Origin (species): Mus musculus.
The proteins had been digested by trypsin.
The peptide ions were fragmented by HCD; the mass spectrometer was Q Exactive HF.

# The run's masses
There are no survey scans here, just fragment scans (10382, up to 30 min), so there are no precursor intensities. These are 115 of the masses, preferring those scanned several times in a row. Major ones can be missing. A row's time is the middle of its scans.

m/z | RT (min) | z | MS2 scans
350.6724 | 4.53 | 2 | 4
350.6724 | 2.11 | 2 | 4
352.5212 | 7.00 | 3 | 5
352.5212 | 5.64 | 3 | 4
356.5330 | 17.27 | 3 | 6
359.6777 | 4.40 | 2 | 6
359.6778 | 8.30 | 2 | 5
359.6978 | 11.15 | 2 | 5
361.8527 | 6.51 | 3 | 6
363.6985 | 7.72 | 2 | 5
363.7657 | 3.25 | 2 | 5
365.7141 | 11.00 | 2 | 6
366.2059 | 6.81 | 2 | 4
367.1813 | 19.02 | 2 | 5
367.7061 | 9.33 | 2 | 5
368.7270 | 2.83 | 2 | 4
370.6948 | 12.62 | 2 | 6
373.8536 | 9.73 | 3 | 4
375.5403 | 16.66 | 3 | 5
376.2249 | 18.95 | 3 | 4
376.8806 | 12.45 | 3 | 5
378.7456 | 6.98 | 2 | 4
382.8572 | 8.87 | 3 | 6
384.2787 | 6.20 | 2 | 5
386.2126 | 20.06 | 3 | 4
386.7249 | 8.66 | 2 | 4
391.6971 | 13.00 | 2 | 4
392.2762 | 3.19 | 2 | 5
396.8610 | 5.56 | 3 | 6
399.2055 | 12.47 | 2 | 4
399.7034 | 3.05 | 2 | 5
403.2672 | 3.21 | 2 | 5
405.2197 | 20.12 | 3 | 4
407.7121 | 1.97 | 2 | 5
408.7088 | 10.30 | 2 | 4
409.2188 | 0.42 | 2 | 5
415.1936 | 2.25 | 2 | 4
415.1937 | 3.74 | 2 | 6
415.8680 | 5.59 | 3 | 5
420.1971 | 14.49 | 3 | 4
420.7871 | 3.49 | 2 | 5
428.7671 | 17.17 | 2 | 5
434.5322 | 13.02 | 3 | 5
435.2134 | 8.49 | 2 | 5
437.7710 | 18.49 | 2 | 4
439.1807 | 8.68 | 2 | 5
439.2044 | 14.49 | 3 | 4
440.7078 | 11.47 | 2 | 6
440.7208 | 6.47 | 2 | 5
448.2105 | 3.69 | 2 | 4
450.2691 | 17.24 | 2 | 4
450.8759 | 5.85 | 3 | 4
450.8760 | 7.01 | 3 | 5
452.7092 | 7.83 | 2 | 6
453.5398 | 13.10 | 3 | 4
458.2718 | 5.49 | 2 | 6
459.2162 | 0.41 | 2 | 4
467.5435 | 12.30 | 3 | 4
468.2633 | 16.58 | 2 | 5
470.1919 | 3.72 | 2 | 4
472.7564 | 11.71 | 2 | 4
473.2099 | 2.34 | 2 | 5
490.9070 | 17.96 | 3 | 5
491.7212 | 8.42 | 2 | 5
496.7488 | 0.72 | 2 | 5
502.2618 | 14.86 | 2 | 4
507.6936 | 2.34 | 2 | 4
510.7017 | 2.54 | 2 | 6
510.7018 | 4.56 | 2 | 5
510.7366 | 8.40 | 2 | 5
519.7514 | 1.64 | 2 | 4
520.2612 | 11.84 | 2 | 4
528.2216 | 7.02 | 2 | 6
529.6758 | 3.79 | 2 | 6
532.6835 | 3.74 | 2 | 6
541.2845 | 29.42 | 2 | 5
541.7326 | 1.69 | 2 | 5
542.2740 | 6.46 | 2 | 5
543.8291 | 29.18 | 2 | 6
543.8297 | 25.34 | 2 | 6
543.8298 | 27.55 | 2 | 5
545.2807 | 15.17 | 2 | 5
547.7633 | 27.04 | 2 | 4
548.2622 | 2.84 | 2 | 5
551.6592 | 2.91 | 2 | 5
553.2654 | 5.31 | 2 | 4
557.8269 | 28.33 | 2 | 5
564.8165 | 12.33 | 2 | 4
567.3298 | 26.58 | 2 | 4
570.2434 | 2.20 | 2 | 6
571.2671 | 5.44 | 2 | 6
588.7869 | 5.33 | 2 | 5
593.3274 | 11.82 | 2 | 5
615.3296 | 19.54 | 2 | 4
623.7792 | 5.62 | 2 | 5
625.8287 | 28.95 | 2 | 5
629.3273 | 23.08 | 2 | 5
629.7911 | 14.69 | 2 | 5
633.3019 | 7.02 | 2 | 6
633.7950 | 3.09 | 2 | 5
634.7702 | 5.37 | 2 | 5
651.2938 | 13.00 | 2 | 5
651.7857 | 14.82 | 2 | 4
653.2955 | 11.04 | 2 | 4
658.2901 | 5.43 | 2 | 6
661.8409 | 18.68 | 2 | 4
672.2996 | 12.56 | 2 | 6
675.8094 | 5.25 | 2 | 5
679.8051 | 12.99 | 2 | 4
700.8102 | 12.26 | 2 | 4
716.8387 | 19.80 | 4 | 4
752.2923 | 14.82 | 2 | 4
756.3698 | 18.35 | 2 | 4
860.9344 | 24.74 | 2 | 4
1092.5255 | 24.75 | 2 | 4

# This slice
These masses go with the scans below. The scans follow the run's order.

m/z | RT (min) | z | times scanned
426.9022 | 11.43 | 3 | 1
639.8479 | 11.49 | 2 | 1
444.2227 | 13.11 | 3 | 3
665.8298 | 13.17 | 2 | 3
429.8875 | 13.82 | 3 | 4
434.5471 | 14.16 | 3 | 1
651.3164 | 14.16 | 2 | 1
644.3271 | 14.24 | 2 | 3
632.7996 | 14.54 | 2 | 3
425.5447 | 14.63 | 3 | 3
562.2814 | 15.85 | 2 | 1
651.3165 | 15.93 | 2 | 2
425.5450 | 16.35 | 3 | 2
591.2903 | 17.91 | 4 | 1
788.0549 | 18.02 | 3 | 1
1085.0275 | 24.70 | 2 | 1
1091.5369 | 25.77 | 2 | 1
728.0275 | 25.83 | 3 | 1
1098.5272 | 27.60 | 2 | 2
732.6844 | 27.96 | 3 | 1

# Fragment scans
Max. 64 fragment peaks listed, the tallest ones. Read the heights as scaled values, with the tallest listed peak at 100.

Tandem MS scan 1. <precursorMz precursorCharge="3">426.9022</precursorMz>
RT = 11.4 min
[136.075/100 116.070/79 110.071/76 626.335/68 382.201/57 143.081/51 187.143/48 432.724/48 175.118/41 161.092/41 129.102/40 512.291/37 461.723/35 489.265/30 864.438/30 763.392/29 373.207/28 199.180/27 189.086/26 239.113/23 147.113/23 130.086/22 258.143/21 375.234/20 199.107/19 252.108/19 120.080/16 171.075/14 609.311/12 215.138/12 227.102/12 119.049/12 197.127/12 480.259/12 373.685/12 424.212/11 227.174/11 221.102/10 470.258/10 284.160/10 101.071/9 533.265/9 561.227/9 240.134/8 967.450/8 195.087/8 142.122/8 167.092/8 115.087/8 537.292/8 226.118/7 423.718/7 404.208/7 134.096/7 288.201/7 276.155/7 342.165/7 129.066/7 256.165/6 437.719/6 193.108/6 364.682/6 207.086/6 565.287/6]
Ions assigned:
mz,ion
175.118,y_1
288.201,y_2
375.234,y_3
512.291,y_4
626.335,y_5
763.392,y_6
382.201,y_6++
864.438,y_7
432.724,y_7++
489.265,y_8++
189.086,b_2
609.311,y_5-NH3
373.685,y_6-NH3++
423.718,y_7-H2O++
424.212,y_7-NH3++
480.259,y_8-H2O++
537.292,y_9-NH3++
171.075,b_2-H2O
284.160,b_3-H2O
161.092,a_2
187.143,int(TI-CO)
197.127,int(TI-H2O)
199.180,int(IL-CO)
215.138,int(TI)
221.102,int(TH-H2O)
227.174,int(IL)
239.113,int(TH)
252.108,int(HN)
110.071,H immonium
Leading candidate: STILTHNHSLR (high)

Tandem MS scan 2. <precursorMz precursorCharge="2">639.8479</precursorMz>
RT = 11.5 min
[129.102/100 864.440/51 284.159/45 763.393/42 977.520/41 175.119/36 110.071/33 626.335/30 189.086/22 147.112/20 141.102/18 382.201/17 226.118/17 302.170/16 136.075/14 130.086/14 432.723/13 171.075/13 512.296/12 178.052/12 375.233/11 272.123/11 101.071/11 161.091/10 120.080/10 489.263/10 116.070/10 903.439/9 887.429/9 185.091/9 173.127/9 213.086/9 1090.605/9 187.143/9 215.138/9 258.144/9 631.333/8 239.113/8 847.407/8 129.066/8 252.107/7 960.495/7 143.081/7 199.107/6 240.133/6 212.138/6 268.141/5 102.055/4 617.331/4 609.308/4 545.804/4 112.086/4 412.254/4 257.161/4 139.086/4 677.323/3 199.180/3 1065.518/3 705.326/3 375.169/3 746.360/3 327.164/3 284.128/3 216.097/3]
The same neutral mass as scan 1, at another charge and at about the same time. Recurring here: that scan's y_3, y_4, y_5, y_6, y_6++, y_7, y_7++ and y_8++.
Ions assigned:
mz,ion
175.119,y_1
375.233,y_3
512.296,y_4
626.335,y_5
763.393,y_6
382.201,y_6++
864.440,y_7
432.723,y_7++
977.520,y_8
489.263,y_8++
1090.605,y_9
545.804,y_9++
189.086,b_2
302.170,b_3
609.308,y_5-NH3
746.360,y_6-NH3
847.407,y_7-NH3
960.495,y_8-NH3
171.075,b_2-H2O
284.159,b_3-H2O
887.429,b_8-NH3
161.091,a_2
631.333,parent-NH3++
187.143,int(TI-CO)
215.138,int(TI)
239.113,int(TH)
252.107,int(HN)
110.071,H immonium
112.086,R-NH3 immonium
Leading candidate: STILTHNHSLR (high)

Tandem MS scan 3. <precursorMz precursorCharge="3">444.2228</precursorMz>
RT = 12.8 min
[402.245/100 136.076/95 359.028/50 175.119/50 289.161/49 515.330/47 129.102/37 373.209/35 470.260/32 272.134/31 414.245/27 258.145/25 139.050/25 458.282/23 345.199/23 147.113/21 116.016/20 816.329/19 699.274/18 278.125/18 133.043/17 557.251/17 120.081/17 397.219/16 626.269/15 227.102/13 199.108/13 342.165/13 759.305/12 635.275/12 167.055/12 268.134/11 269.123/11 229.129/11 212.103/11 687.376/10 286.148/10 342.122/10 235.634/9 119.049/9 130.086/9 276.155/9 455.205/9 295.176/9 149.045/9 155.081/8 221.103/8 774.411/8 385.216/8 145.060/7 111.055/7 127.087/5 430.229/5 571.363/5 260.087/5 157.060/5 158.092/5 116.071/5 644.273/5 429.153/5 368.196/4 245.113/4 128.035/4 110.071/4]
Ions assigned:
mz,ion
175.119,y_1
289.161,y_2
402.245,y_3
515.330,y_4
687.376,y_5
774.411,y_6
397.219,b_5
557.251,b_6
816.329,b_8
158.092,y_1-NH3
272.134,y_2-NH3
385.216,y_3-NH3
626.269,b_7-H2O
212.103,int(GPG)
269.123,int(GPGG)
133.043,C(cam) immonium
Leading candidate: KGPGGC(cam)SD(cam)LLNR (fairly high)

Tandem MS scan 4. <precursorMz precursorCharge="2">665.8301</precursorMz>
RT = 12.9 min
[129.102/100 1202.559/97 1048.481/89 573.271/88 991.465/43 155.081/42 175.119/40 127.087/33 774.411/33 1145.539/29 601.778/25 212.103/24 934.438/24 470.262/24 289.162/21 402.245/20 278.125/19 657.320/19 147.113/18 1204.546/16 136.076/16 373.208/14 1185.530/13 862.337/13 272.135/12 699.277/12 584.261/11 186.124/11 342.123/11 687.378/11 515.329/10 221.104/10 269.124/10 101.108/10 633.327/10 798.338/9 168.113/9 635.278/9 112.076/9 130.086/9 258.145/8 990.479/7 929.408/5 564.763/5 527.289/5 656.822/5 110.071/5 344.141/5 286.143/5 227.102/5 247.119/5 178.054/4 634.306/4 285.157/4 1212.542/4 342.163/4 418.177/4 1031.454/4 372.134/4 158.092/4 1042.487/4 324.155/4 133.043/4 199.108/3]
Same neutral mass as scan 3, at another charge and at about the same time. Recurring here: that scan's y_1, y_2, y_3, y_4, y_5 and y_6.
Ions assigned:
mz,ion
175.119,y_1
289.162,y_2
402.245,y_3
515.329,y_4
687.378,y_5
774.411,y_6
934.438,y_7
991.465,y_8
1048.481,y_9
1145.539,y_10
573.271,y_10++
1202.559,y_11
601.778,y_11++
186.124,b_2
929.408,b_9
158.092,y_1-NH3
272.135,y_2-NH3
1031.454,y_9-NH3
564.763,y_10-NH3++
1185.530,y_11-NH3
168.113,b_2-H2O
101.108,a_1
656.822,parent-H2O++
657.320,parent-NH3++
127.087,int(GP-CO)
155.081,int(GP)
212.103,int(GPG)
269.124,int(GPGG)
372.134,int(PGGC(cam))
133.043,C(cam) immonium
Leading candidate: KGPGGC(cam)SD(cam)LLNR (fairly high)

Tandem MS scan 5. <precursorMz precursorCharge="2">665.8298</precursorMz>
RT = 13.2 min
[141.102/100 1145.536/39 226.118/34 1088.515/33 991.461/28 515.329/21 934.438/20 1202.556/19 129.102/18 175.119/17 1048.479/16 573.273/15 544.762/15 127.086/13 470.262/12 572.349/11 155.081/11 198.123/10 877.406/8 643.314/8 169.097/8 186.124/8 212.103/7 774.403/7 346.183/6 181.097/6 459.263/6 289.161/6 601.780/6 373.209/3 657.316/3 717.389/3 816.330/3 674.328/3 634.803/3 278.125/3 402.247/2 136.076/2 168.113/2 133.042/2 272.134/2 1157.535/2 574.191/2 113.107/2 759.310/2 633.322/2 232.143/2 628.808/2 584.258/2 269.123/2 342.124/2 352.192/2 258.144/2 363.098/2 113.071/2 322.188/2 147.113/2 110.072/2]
The same precursor as scan 4 and at about the same time. The peaks in common include scan 4's y_6, y_7, y_8, y_9, y_10, y_10++, y_11 and y_11++.
Ions assigned:
mz,ion
175.119,y_1
289.161,y_2
402.247,y_3
515.329,y_4
774.403,y_6
934.438,y_7
991.461,y_8
1048.479,y_9
1145.536,y_10
573.273,y_10++
1202.556,y_11
601.780,y_11++
186.124,b_2
816.330,b_8
272.134,y_2-NH3
168.113,b_2-H2O
169.097,b_2-NH3
322.188,b_4-H2O
657.316,parent-NH3++
212.103,int(GPG)
269.123,int(GPGG)
133.042,C(cam) immonium
Leading candidate: KGPGGC(cam)SD(cam)LLNR (medium) / K(cam)GPGGC(cam)SDLLNR (very low)
These differ only in where the modification sits.

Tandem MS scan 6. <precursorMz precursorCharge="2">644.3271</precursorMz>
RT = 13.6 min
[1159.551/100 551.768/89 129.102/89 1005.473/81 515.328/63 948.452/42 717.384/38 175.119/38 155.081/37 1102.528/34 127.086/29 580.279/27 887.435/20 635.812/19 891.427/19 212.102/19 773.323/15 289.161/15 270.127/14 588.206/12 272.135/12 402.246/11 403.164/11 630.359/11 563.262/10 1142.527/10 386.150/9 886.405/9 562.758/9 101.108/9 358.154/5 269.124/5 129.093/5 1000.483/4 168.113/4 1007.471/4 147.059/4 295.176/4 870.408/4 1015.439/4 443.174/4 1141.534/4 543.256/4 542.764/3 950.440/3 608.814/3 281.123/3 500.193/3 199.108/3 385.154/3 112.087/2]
Relative to scan 4, the neutral mass is about 43.01 Da lighter. The peaks in common include that scan's y_1, y_2, y_3 and y_4. Shifted by that mass: that scan's b_9 to 886.405, y_7 to 891.427, y_8 to 948.452, y_9 to 1005.473, y_10 to 1102.528.
Ions assigned:
mz,ion
175.119,y_1
289.161,y_2
402.246,y_3
515.328,y_4
630.359,y_5
717.384,y_6
891.427,y_7
948.452,y_8
1005.473,y_9
1102.528,y_10
551.768,y_10++
1159.551,y_11
580.279,y_11++
773.323,b_8
886.405,b_9
272.135,y_2-NH3
542.764,y_10-H2O++
543.256,y_10-NH3++
1141.534,y_11-H2O
1142.527,y_11-NH3
168.113,b_2-H2O
101.108,a_1
635.812,parent-NH3++
127.086,int(GP-CO)
155.081,int(GP)
212.102,int(GPG)
269.124,int(GPGG)
386.150,int(PGGC(pam))
588.206,int(PGGC(pam)SD)
112.087,R-NH3 immonium
Leading candidate: KGPGGC(pam)SDLLNR (fairly high)

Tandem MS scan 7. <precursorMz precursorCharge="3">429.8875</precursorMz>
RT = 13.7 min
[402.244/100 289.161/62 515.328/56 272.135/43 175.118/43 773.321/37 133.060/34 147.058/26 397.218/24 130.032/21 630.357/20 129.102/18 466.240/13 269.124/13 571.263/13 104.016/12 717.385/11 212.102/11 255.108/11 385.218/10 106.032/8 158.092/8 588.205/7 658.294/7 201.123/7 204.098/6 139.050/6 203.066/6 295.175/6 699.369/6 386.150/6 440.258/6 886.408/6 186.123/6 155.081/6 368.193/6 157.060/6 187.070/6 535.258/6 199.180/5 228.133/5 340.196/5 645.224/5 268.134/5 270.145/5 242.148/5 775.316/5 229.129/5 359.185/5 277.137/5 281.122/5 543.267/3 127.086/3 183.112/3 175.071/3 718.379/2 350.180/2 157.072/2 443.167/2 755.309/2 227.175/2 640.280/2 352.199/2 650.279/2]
Same neutral mass as scan 6, in a different charge state and at about the same time. The peaks in common include scan 6's b_8, b_9, y_1, y_2, y_3, y_4, y_5 and y_6.
Ions assigned:
mz,ion
175.118,y_1
289.161,y_2
402.244,y_3
515.328,y_4
630.357,y_5
717.385,y_6
186.123,b_2
340.196,b_4
397.218,b_5
571.263,b_6
658.294,b_7
773.321,b_8
886.408,b_9
158.092,y_1-NH3
272.135,y_2-NH3
385.218,y_3-NH3
699.369,y_6-H2O
640.280,b_7-H2O
755.309,b_8-H2O
543.267,a_6
127.086,int(GP-CO)
155.081,int(GP)
175.071,int(SD-CO)
199.180,int(LL-CO)
203.066,int(SD)
212.102,int(GPG)
227.175,int(LL)
228.133,int(LN)
269.124,int(GPGG)
386.150,int(PGGC(pam))
588.205,int(PGGC(pam)SD)
Leading candidate: KGPGGC(pam)SDLLNR (fairly high)

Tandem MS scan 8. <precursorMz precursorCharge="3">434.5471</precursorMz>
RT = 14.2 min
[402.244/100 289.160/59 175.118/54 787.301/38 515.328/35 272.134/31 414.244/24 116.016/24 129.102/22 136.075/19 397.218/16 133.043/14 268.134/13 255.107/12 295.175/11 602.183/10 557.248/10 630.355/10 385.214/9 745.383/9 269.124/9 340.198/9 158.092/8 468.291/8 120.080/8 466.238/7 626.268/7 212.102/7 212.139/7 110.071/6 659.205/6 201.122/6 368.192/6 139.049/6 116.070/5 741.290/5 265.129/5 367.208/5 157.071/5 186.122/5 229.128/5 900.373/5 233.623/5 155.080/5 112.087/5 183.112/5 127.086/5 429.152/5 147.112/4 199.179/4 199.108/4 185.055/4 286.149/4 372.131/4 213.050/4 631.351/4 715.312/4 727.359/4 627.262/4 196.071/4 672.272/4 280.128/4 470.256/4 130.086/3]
Compared with scan 4, the neutral mass is about 29.03 Da lighter. Recurring here: that scan's b_2, y_1, y_2, y_3 and y_4. Moved by the same mass: scan 4's y_6 to 745.383.
Ions assigned:
mz,ion
175.118,y_1
289.160,y_2
402.244,y_3
515.328,y_4
630.355,y_5
745.383,y_6
186.122,b_2
340.198,b_4
397.218,b_5
557.248,b_6
672.272,b_7
787.301,b_8
158.092,y_1-NH3
272.134,y_2-NH3
385.214,y_3-NH3
127.086,int(GP-CO)
155.080,int(GP)
212.102,int(GPG)
269.124,int(GPGG)
372.131,int(PGGC(cam))
602.183,int(PGGC(cam)S(fo)D)
112.087,R-NH3 immonium
133.043,C(cam) immonium
Leading candidate: KGPGGC(cam)S(fo)DLLNR (fairly high)

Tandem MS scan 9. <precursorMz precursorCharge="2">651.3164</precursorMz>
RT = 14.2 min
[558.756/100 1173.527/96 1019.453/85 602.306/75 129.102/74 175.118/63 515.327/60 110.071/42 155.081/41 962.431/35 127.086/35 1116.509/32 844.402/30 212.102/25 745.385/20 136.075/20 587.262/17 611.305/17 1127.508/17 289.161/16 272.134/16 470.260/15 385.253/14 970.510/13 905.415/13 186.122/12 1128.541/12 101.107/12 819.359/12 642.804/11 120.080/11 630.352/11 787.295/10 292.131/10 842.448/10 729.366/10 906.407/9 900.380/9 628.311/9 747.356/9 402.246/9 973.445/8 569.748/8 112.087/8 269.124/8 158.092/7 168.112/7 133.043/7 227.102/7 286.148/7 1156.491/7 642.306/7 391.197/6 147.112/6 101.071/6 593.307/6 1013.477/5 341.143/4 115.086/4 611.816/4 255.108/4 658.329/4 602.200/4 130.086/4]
Same neutral mass as scan 8, at another charge and at about the same time. The peaks in common include that scan's b_2, b_8, y_1, y_2, y_3, y_4, y_5 and y_6.
Ions assigned:
mz,ion
175.118,y_1
289.161,y_2
402.246,y_3
515.327,y_4
630.352,y_5
745.385,y_6
905.415,y_7
962.431,y_8
1019.453,y_9
1116.509,y_10
558.756,y_10++
1173.527,y_11
587.262,y_11++
186.122,b_2
787.295,b_8
900.380,b_9
1013.477,b_10
1127.508,b_11
158.092,y_1-NH3
272.134,y_2-NH3
1156.491,y_11-NH3
168.112,b_2-H2O
101.107,a_1
642.306,parent-H2O++
642.804,parent-NH3++
127.086,int(GP-CO)
155.081,int(GP)
212.102,int(GPG)
269.124,int(GPGG)
112.087,R-NH3 immonium
133.043,C(cam) immonium
Leading candidate: KGPGGC(cam)S(fo)DLLNR (fairly high)

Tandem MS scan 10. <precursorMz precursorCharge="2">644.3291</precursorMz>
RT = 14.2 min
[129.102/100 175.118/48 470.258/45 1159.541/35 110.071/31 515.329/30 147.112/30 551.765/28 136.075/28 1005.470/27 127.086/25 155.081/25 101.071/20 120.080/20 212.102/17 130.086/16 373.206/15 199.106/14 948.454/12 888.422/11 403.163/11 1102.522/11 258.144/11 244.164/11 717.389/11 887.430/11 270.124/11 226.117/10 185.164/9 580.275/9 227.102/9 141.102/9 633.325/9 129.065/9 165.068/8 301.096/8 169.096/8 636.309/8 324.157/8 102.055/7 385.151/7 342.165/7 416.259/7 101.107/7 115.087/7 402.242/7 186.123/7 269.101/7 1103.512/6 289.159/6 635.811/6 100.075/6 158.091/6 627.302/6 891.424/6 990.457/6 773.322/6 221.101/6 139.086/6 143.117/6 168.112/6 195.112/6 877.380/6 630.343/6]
Same neutral mass as scan 7, in a different charge state. Shared peaks include that scan's b_2, b_8, y_1, y_2, y_3, y_4, y_5 and y_6.
Ions assigned:
mz,ion
175.118,y_1
289.159,y_2
402.242,y_3
515.329,y_4
630.343,y_5
717.389,y_6
891.424,y_7
948.454,y_8
1005.470,y_9
1102.522,y_10
551.765,y_10++
1159.541,y_11
580.275,y_11++
186.123,b_2
773.322,b_8
158.091,y_1-NH3
168.112,b_2-H2O
169.096,b_2-NH3
101.107,a_1
635.811,parent-NH3++
212.102,int(GPG)
636.309,parent-NH3++ iso1
Leading candidate: KGPGGC(pam)SDLLNR (fairly high)

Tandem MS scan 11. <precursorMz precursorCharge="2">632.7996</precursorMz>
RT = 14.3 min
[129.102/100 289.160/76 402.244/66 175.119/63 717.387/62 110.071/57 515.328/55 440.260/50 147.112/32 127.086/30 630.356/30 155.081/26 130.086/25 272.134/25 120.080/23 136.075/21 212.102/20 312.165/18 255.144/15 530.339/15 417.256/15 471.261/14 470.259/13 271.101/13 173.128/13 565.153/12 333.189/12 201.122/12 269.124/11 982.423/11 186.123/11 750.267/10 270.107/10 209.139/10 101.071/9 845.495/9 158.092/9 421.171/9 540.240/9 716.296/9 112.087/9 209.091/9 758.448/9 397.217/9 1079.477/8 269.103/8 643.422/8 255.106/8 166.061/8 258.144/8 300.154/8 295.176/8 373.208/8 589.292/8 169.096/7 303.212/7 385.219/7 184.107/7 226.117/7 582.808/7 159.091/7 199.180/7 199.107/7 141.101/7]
Relative to scan 4, this peptide measures about 66.06 Da lighter. The peaks in common include that scan's b_2, y_1, y_2, y_3 and y_4. Moved by the same mass, divided by the ion's charge: that scan's y_9 to 982.423, y_10 to 1079.477, y_10++ to 540.240.
Ions assigned:
mz,ion
175.119,y_1
289.160,y_2
402.244,y_3
515.328,y_4
630.356,y_5
717.387,y_6
982.423,y_9
1079.477,y_10
540.240,y_10++
186.123,b_2
397.217,b_5
750.267,b_8
158.092,y_1-NH3
272.134,y_2-NH3
385.219,y_3-NH3
169.096,b_2-NH3
212.102,int(GPG)
269.124,int(GPGG)
565.153,int(PGGC(triox)SD)
112.087,R-NH3 immonium
Leading candidate: KGPGGC(triox)SDLLNR (fairly high)

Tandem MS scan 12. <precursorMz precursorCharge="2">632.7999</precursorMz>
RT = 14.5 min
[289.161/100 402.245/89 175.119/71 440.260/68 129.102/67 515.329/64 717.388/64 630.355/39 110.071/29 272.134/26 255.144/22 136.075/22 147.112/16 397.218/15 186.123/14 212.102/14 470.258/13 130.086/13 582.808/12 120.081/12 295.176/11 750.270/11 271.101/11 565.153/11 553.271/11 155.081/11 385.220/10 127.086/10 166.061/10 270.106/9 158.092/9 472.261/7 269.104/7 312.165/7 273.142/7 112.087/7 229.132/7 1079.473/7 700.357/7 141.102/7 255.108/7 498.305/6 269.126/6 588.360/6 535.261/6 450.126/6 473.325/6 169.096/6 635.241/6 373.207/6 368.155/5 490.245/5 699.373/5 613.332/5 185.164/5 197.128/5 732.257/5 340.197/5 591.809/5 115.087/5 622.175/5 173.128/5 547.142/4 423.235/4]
The same precursor as scan 11 and at about the same time. Recurring here: that scan's b_8, y_1, y_2, y_3, y_4, y_5, y_6 and y_10.
Ions assigned:
mz,ion
175.119,y_1
289.161,y_2
402.245,y_3
515.329,y_4
630.355,y_5
717.388,y_6
1079.473,y_10
186.123,b_2
340.197,b_4
397.218,b_5
635.241,b_7
750.270,b_8
158.092,y_1-NH3
272.134,y_2-NH3
385.220,y_3-NH3
498.305,y_4-NH3
613.332,y_5-NH3
699.373,y_6-H2O
700.357,y_6-NH3
169.096,b_2-NH3
732.257,b_8-H2O
127.086,int(GP-CO)
155.081,int(GP)
212.102,int(GPG)
269.126,int(GPGG)
450.126,int(PGGC(triox)S)
565.153,int(PGGC(triox)SD)
112.087,R-NH3 immonium
Leading candidate: KGPGGC(triox)SDLLNR (fairly high)

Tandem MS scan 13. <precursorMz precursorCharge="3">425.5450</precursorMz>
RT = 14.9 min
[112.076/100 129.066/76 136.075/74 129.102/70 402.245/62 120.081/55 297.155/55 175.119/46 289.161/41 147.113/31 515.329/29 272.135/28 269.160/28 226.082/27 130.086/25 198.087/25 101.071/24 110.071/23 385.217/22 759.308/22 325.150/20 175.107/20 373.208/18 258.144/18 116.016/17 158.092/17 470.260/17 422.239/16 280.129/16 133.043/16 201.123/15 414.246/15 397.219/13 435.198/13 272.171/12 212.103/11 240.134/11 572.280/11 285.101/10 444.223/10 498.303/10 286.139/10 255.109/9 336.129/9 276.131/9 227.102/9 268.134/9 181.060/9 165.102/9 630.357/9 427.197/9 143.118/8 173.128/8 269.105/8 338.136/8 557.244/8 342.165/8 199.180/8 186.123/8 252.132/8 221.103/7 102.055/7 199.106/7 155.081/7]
Ions assigned:
mz,ion
175.119,y_1
289.161,y_2
402.245,y_3
515.329,y_4
630.357,y_5
186.123,b_2
397.219,b_5
557.244,b_6
759.308,b_8
158.092,y_1-NH3
272.135,y_2-NH3
385.217,y_3-NH3
498.303,y_4-NH3
212.103,int(GPG)
133.043,C(cam) immonium
Leading candidate: KGPGGC(cam)SDLLNR picked at isotope +1 (fairly high)

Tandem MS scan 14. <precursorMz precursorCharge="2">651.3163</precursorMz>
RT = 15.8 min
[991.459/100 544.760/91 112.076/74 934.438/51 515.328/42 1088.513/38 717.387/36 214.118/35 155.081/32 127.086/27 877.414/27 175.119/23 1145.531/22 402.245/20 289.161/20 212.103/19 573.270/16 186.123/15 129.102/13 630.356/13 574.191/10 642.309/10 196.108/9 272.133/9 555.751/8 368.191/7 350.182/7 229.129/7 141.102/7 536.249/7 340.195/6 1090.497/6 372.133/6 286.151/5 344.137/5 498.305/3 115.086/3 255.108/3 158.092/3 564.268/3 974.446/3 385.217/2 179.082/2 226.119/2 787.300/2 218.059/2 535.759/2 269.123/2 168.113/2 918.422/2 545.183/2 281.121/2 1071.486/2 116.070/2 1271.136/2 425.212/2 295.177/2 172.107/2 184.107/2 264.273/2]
The same precursor as scan 9, but 2 min later. A modification may sit on another residue here, which would move the fragments between the two sites. Recurring here: scan 9's b_8, y_1, y_2, y_3, y_4 and y_5.
Ions assigned:
mz,ion
175.119,y_1
289.161,y_2
402.245,y_3
515.328,y_4
630.356,y_5
717.387,y_6
877.414,y_7
934.438,y_8
991.459,y_9
1088.513,y_10
544.760,y_10++
1145.531,y_11
573.270,y_11++
214.118,b_2
368.191,b_4
425.212,b_5
787.300,b_8
158.092,y_1-NH3
272.133,y_2-NH3
385.217,y_3-NH3
498.305,y_4-NH3
1071.486,y_10-NH3
535.759,y_10-H2O++
536.249,y_10-NH3++
196.108,b_2-H2O
350.182,b_4-H2O
555.751,b_11-NH3++
129.102,a_1
186.123,a_2
340.195,a_4
642.309,parent-H2O++
127.086,int(GP-CO)
155.081,int(GP)
212.103,int(GPG)
218.059,int(GC(cam))
269.123,int(GPGG)
372.133,int(PGGC(cam))
574.191,int(PGGC(cam)SD)
Leading candidate: (fo)-KGPGGC(cam)SDLLNR (medium) / K(fo)GPGGC(cam)SDLLNR (very low)
These differ only in where the modification sits.

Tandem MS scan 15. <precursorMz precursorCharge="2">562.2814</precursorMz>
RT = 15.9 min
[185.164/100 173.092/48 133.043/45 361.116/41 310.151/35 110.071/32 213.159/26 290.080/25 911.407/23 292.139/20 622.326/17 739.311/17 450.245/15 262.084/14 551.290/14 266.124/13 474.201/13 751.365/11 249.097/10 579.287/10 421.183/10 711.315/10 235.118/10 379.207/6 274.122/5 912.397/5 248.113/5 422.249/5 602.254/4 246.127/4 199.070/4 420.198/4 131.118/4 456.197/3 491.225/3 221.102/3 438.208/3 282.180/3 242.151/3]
Ions assigned:
mz,ion
173.092,y_2
310.151,y_3
438.208,y_4
551.290,y_5
622.326,y_6
751.365,y_7
911.407,y_8
456.197,y_8++
213.159,b_2
292.139,y_3-H2O
420.198,y_4-H2O
421.183,y_4-NH3
185.164,a_2
235.118,int(HP)
242.151,int(LQ)
246.127,int(LC(cam)-CO)
262.084,int(C(cam)E-CO)
266.124,int(QH)
274.122,int(LC(cam))
290.080,int(C(cam)E)
361.116,int(C(cam)EA)
379.207,int(LQH)
450.245,int(ALQH)
474.201,int(LC(cam)EA)
110.071,H immonium
133.043,C(cam) immonium
Leading candidate: VLC(cam)EALQHPG (high)

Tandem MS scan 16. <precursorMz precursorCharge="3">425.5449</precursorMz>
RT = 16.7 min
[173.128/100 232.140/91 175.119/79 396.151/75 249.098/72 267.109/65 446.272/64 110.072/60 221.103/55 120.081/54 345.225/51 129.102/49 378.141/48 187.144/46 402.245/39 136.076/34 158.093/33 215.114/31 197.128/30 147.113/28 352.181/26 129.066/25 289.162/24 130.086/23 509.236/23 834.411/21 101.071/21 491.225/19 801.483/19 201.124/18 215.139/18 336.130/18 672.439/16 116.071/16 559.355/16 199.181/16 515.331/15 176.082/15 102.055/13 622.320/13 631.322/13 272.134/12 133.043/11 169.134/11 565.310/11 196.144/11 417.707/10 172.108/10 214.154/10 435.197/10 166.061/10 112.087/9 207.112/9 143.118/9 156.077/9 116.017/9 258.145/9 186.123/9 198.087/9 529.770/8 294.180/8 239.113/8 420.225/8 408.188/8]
Ions assigned:
mz,ion
175.119,y_1
289.162,y_2
402.245,y_3
515.331,y_4
186.123,b_2
158.093,y_1-NH3
272.134,y_2-NH3
112.087,R-NH3 immonium
133.043,C(cam) immonium
Leading candidate: KGPGGC(cam)SDLLNR picked at isotope +1 (medium)

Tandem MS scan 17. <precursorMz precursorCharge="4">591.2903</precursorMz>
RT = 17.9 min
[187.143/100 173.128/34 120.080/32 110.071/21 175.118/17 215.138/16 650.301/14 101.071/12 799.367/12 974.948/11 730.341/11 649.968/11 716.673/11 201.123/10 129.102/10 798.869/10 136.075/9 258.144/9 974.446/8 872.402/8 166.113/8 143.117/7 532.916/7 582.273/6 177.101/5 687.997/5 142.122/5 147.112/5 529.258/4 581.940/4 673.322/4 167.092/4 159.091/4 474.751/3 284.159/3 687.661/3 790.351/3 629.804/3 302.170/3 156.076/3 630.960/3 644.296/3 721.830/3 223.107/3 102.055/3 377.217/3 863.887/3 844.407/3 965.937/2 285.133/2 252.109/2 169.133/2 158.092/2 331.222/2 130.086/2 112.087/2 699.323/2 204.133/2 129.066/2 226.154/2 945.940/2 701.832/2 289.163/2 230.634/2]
Ions assigned:
mz,ion
175.118,y_1
331.222,y_2
166.113,y_2++
230.634,y_3++
629.804,y_9++
673.322,y_10++
730.341,y_11++
798.869,y_12++
532.916,y_12+++
872.402,y_13++
581.940,y_13+++
945.940,y_14++
630.960,y_14+++
974.446,y_15++
649.968,y_15+++
687.661,y_16+++
716.673,y_17+++
215.138,b_2
302.170,b_3
158.092,y_1-NH3
721.830,y_11-NH3++
790.351,y_12-NH3++
863.887,y_13-NH3++
965.937,y_15-NH3++
284.159,b_3-H2O
187.143,a_2
173.128,int(LS-CO)
201.123,int(LS)
252.109,int(HN)
258.144,int(SLG)
285.133,int(FH)
102.055,E immonium
110.071,H immonium
112.087,R-NH3 immonium
120.080,F immonium
582.273,y_13+++ iso1
650.301,y_15+++ iso1
687.997,y_16+++ iso1
799.367,y_12++ iso1
974.948,y_15++ iso1
Leading candidate: TLSLGFFHNSPK(cam)EEEEERR (very low) / TLSLGFFHNSPKE(cam)EEEERR (very low) / TLSLGFFHNSPKEEEE(cam)ERR (very low) / TLSLGFFHNSPKEEE(cam)EERR (very low)
These differ only in where the modification sits.

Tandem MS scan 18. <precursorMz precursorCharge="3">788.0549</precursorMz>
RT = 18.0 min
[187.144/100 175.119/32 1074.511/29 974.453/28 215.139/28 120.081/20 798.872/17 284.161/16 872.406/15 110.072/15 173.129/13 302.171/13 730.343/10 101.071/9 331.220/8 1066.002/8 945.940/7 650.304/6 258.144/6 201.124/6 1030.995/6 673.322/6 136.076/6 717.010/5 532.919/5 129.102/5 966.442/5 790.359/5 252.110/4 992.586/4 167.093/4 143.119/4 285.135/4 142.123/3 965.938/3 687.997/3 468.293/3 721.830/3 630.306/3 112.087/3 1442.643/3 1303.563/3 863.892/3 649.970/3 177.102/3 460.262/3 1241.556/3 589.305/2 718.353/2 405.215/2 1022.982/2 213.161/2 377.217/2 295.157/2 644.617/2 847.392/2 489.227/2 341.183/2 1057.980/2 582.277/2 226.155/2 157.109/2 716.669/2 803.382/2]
Ions assigned:
mz,ion
175.119,y_1
331.220,y_2
460.262,y_3
589.305,y_4
295.157,y_4++
718.353,y_5
847.392,y_6
673.322,y_10++
730.343,y_11++
798.872,y_12++
872.406,y_13++
945.940,y_14++
974.453,y_15++
1030.995,y_16++
1074.511,y_17++
215.139,b_2
302.171,b_3
157.109,y_1-H2O
1442.643,y_11-NH3
721.830,y_11-NH3++
790.359,y_12-NH3++
863.892,y_13-NH3++
965.938,y_15-NH3++
1066.002,y_17-NH3++
284.161,b_3-H2O
187.144,a_2
173.129,int(LS-CO)
201.124,int(LS)
252.110,int(HN)
258.144,int(SLG)
285.135,int(FH)
405.215,int(SLGF)
489.227,int(GFFH)
110.072,H immonium
112.087,R-NH3 immonium
120.081,F immonium
966.442,y_15-NH3++ iso1
Leading candidate: TLSLGFFHNSPK(cam)EEEEERR (low) / TLSLGFFHNSPKE(cam)EEEERR (very low)
These differ only in where the modification sits.

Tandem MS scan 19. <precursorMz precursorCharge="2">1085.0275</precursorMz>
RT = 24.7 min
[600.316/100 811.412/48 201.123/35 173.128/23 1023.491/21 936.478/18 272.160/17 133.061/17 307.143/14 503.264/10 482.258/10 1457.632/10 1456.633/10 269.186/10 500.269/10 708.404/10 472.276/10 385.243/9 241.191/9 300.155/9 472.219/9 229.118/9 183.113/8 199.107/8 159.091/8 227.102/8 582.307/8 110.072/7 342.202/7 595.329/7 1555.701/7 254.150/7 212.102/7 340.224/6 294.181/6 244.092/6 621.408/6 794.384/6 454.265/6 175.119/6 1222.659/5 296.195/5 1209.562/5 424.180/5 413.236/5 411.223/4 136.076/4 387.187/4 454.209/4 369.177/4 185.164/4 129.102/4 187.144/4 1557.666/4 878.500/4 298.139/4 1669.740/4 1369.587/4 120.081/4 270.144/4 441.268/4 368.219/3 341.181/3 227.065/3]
Ions assigned:
mz,ion
307.143,y_2
503.264,y_4
600.316,y_5
811.412,y_7
1023.491,y_9
1209.562,y_10
1456.633,y_12
1555.701,y_13
201.123,b_2
272.160,b_3
387.187,b_4
500.269,b_5
129.102,y_1-H2O
794.384,y_7-NH3
183.113,b_2-H2O
254.150,b_3-H2O
369.177,b_4-H2O
482.258,b_5-H2O
173.128,a_2
472.276,a_5
212.102,int(PN)
229.118,int(DL)
294.181,int(PPV)
300.155,int(LAD)
342.202,int(DLI)
413.236,int(LADL)
424.180,int(PDPN)
441.268,int(DLIV)
454.209,int(PPVC(cam))
159.091,W immonium
1457.632,y_12 iso1
Leading candidate: SLADLIVSC(cam)WPDPNPPVC(cam)K picked at isotope +1 (high)

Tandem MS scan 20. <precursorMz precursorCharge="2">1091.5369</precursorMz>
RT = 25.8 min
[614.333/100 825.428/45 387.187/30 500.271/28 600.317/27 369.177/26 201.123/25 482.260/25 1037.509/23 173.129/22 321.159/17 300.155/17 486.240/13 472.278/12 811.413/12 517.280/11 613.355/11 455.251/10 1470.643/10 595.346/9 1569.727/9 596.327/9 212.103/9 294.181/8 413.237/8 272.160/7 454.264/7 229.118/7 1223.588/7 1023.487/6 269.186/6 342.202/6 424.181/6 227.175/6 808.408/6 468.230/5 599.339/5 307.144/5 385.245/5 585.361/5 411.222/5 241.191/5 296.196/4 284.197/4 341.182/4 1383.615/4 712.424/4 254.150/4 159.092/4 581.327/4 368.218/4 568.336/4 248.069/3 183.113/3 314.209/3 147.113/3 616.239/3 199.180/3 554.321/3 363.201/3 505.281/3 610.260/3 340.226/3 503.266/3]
Ions assigned:
mz,ion
147.113,y_1
321.159,y_2
517.280,y_4
614.333,y_5
825.428,y_7
1037.509,y_9
1223.588,y_10
1383.615,y_11
1470.643,y_12
1569.727,y_13
201.123,b_2
272.160,b_3
387.187,b_4
500.271,b_5
613.355,b_6
712.424,b_7
808.408,y_7-NH3
183.113,b_2-H2O
254.150,b_3-H2O
369.177,b_4-H2O
482.260,b_5-H2O
595.346,b_6-H2O
173.129,a_2
472.278,a_5
585.361,a_6
199.180,int(LI-CO)
212.103,int(PN)
227.175,int(LI)
229.118,int(DL)
248.069,int(SC(cam))
294.181,int(PPV)
300.155,int(LAD)
342.202,int(DLI)
413.237,int(LADL)
424.181,int(PDPN)
468.230,int(PPVC(pam))
159.092,W immonium
Leading candidate: SLADLIVSC(cam)WPDPNPPVC(pam)K (fairly high)

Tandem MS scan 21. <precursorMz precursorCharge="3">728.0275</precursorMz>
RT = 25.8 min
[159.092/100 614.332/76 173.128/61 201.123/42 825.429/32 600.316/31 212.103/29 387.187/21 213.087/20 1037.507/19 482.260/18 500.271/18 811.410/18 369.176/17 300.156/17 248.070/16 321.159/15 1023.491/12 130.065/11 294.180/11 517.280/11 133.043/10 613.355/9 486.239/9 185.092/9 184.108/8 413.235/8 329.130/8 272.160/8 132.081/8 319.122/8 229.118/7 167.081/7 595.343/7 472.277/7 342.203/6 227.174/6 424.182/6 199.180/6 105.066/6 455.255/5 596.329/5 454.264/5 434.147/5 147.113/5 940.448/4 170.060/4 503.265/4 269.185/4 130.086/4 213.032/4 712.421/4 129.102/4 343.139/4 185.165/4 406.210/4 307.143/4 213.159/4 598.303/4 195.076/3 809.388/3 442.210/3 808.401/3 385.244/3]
The same neutral mass as scan 20, at another charge and at about the same time. The peaks in common include that scan's b_6, b_7, y_1, y_2, y_4, y_5, y_7 and y_9.
Ions assigned:
mz,ion
147.113,y_1
321.159,y_2
517.280,y_4
614.332,y_5
825.429,y_7
940.448,y_8
1037.507,y_9
201.123,b_2
272.160,b_3
387.187,b_4
500.271,b_5
613.355,b_6
712.421,b_7
129.102,y_1-H2O
130.086,y_1-NH3
808.401,y_7-NH3
369.176,b_4-H2O
482.260,b_5-H2O
595.343,b_6-H2O
173.128,a_2
472.277,a_5
184.108,int(PN-CO)
185.092,int(PD-CO)
185.165,int(IV-CO)
199.180,int(LI-CO)
212.103,int(PN)
213.087,int(PD)
213.159,int(IV)
227.174,int(LI)
229.118,int(DL)
248.070,int(SC(cam))
294.180,int(PPV)
300.156,int(LAD)
342.203,int(DLI)
406.210,int(PNPP)
424.182,int(PDPN)
434.147,int(SC(cam)W)
133.043,C(cam) immonium
159.092,W immonium
Leading candidate: SLADLIVSC(cam)WPDPNPPVC(pam)K (fairly high)

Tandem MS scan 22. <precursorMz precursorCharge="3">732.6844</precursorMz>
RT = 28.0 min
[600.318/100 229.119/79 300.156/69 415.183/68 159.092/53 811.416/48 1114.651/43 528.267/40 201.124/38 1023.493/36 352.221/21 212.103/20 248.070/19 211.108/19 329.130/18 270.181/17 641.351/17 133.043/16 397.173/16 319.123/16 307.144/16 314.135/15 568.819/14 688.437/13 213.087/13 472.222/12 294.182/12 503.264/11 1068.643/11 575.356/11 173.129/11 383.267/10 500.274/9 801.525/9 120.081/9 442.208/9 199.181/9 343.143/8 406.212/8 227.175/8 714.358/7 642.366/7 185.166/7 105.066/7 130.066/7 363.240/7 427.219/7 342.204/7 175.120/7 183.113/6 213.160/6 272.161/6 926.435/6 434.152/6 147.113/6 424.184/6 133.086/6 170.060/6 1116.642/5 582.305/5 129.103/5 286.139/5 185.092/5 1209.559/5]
Ions assigned:
mz,ion
147.113,y_1
307.144,y_2
406.212,y_3
503.264,y_4
600.318,y_5
714.358,y_6
811.416,y_7
926.435,y_8
1023.493,y_9
229.119,b_2
300.156,b_3
415.183,b_4
528.267,b_5
641.351,b_6
129.103,y_1-H2O
211.108,b_2-H2O
397.173,b_4-H2O
201.124,a_2
272.161,a_3
500.274,a_5
185.092,int(PD-CO)
185.166,int(IV-CO)
199.181,int(LI-CO)
212.103,int(PN)
213.087,int(PD)
213.160,int(IV)
227.175,int(LI)
248.070,int(SC(cam))
294.182,int(PPV)
342.204,int(DLI)
424.184,int(PDPN)
434.152,int(SC(cam)W)
133.043,C(cam) immonium
159.092,W immonium
Leading candidate: (fo)-SLADLIVSC(cam)WPDPNPPVC(cam)K (fairly high)

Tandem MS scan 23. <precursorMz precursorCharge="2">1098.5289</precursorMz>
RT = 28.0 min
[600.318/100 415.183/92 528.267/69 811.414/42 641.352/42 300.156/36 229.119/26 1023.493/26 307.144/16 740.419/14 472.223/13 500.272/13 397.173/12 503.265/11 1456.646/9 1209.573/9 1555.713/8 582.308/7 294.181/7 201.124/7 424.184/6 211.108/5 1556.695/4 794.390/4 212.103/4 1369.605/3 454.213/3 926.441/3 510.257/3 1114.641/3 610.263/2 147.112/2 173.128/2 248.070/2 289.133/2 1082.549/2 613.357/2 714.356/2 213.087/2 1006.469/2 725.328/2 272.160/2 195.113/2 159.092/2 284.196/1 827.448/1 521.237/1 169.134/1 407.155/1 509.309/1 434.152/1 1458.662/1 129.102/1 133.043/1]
Same neutral mass as scan 22, at another charge and at about the same time. Recurring here: that scan's y_1, y_2, y_4, y_5, y_6, y_7, y_8 and y_9.
Ions assigned:
mz,ion
147.112,y_1
307.144,y_2
503.265,y_4
600.318,y_5
714.356,y_6
811.414,y_7
926.441,y_8
1023.493,y_9
1209.573,y_10
1369.605,y_11
1456.646,y_12
1555.713,y_13
229.119,b_2
300.156,b_3
415.183,b_4
528.267,b_5
641.352,b_6
740.419,b_7
827.448,b_8
129.102,y_1-H2O
289.133,y_2-H2O
794.390,y_7-NH3
1006.469,y_9-NH3
211.108,b_2-H2O
397.173,b_4-H2O
510.257,b_5-H2O
201.124,a_2
272.160,a_3
500.272,a_5
613.357,a_6
195.113,int(PP)
212.103,int(PN)
213.087,int(PD)
248.070,int(SC(cam))
294.181,int(PPV)
424.184,int(PDPN)
434.152,int(SC(cam)W)
454.213,int(PPVC(cam))
521.237,int(PDPNP)
133.043,C(cam) immonium
159.092,W immonium
Leading candidate: (fo)-SLADLIVSC(cam)WPDPNPPVC(cam)K (fairly high)

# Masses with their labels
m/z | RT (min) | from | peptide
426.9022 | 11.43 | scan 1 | STILTHNHSLR
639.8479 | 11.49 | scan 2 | STILTHNHSLR
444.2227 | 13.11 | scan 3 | KGPGGC(cam)SD(cam)LLNR
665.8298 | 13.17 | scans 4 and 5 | KGPGGC(cam)SD(cam)LLNR
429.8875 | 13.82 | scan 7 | KGPGGC(pam)SDLLNR
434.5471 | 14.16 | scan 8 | KGPGGC(cam)S(fo)DLLNR
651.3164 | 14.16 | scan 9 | KGPGGC(cam)S(fo)DLLNR
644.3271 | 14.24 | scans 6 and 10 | KGPGGC(pam)SDLLNR
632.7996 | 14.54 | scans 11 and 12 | KGPGGC(triox)SDLLNR
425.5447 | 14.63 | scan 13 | KGPGGC(cam)SDLLNR picked at isotope +1
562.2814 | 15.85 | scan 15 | VLC(cam)EALQHPG
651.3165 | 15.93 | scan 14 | (fo)-KGPGGC(cam)SDLLNR (site uncertain)
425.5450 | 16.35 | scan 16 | KGPGGC(cam)SDLLNR picked at isotope +1 (uncertain)
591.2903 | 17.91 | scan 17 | TLSLGFFHNSPK(cam)EEEEERR (only a guess)
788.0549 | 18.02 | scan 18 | TLSLGFFHNSPK(cam)EEEEERR (only a guess)
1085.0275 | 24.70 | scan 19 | SLADLIVSC(cam)WPDPNPPVC(cam)K picked at isotope +1
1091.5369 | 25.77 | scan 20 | SLADLIVSC(cam)WPDPNPPVC(pam)K
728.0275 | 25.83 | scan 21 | SLADLIVSC(cam)WPDPNPPVC(pam)K
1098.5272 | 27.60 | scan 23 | (fo)-SLADLIVSC(cam)WPDPNPPVC(cam)K
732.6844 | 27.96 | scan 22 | (fo)-SLADLIVSC(cam)WPDPNPPVC(cam)K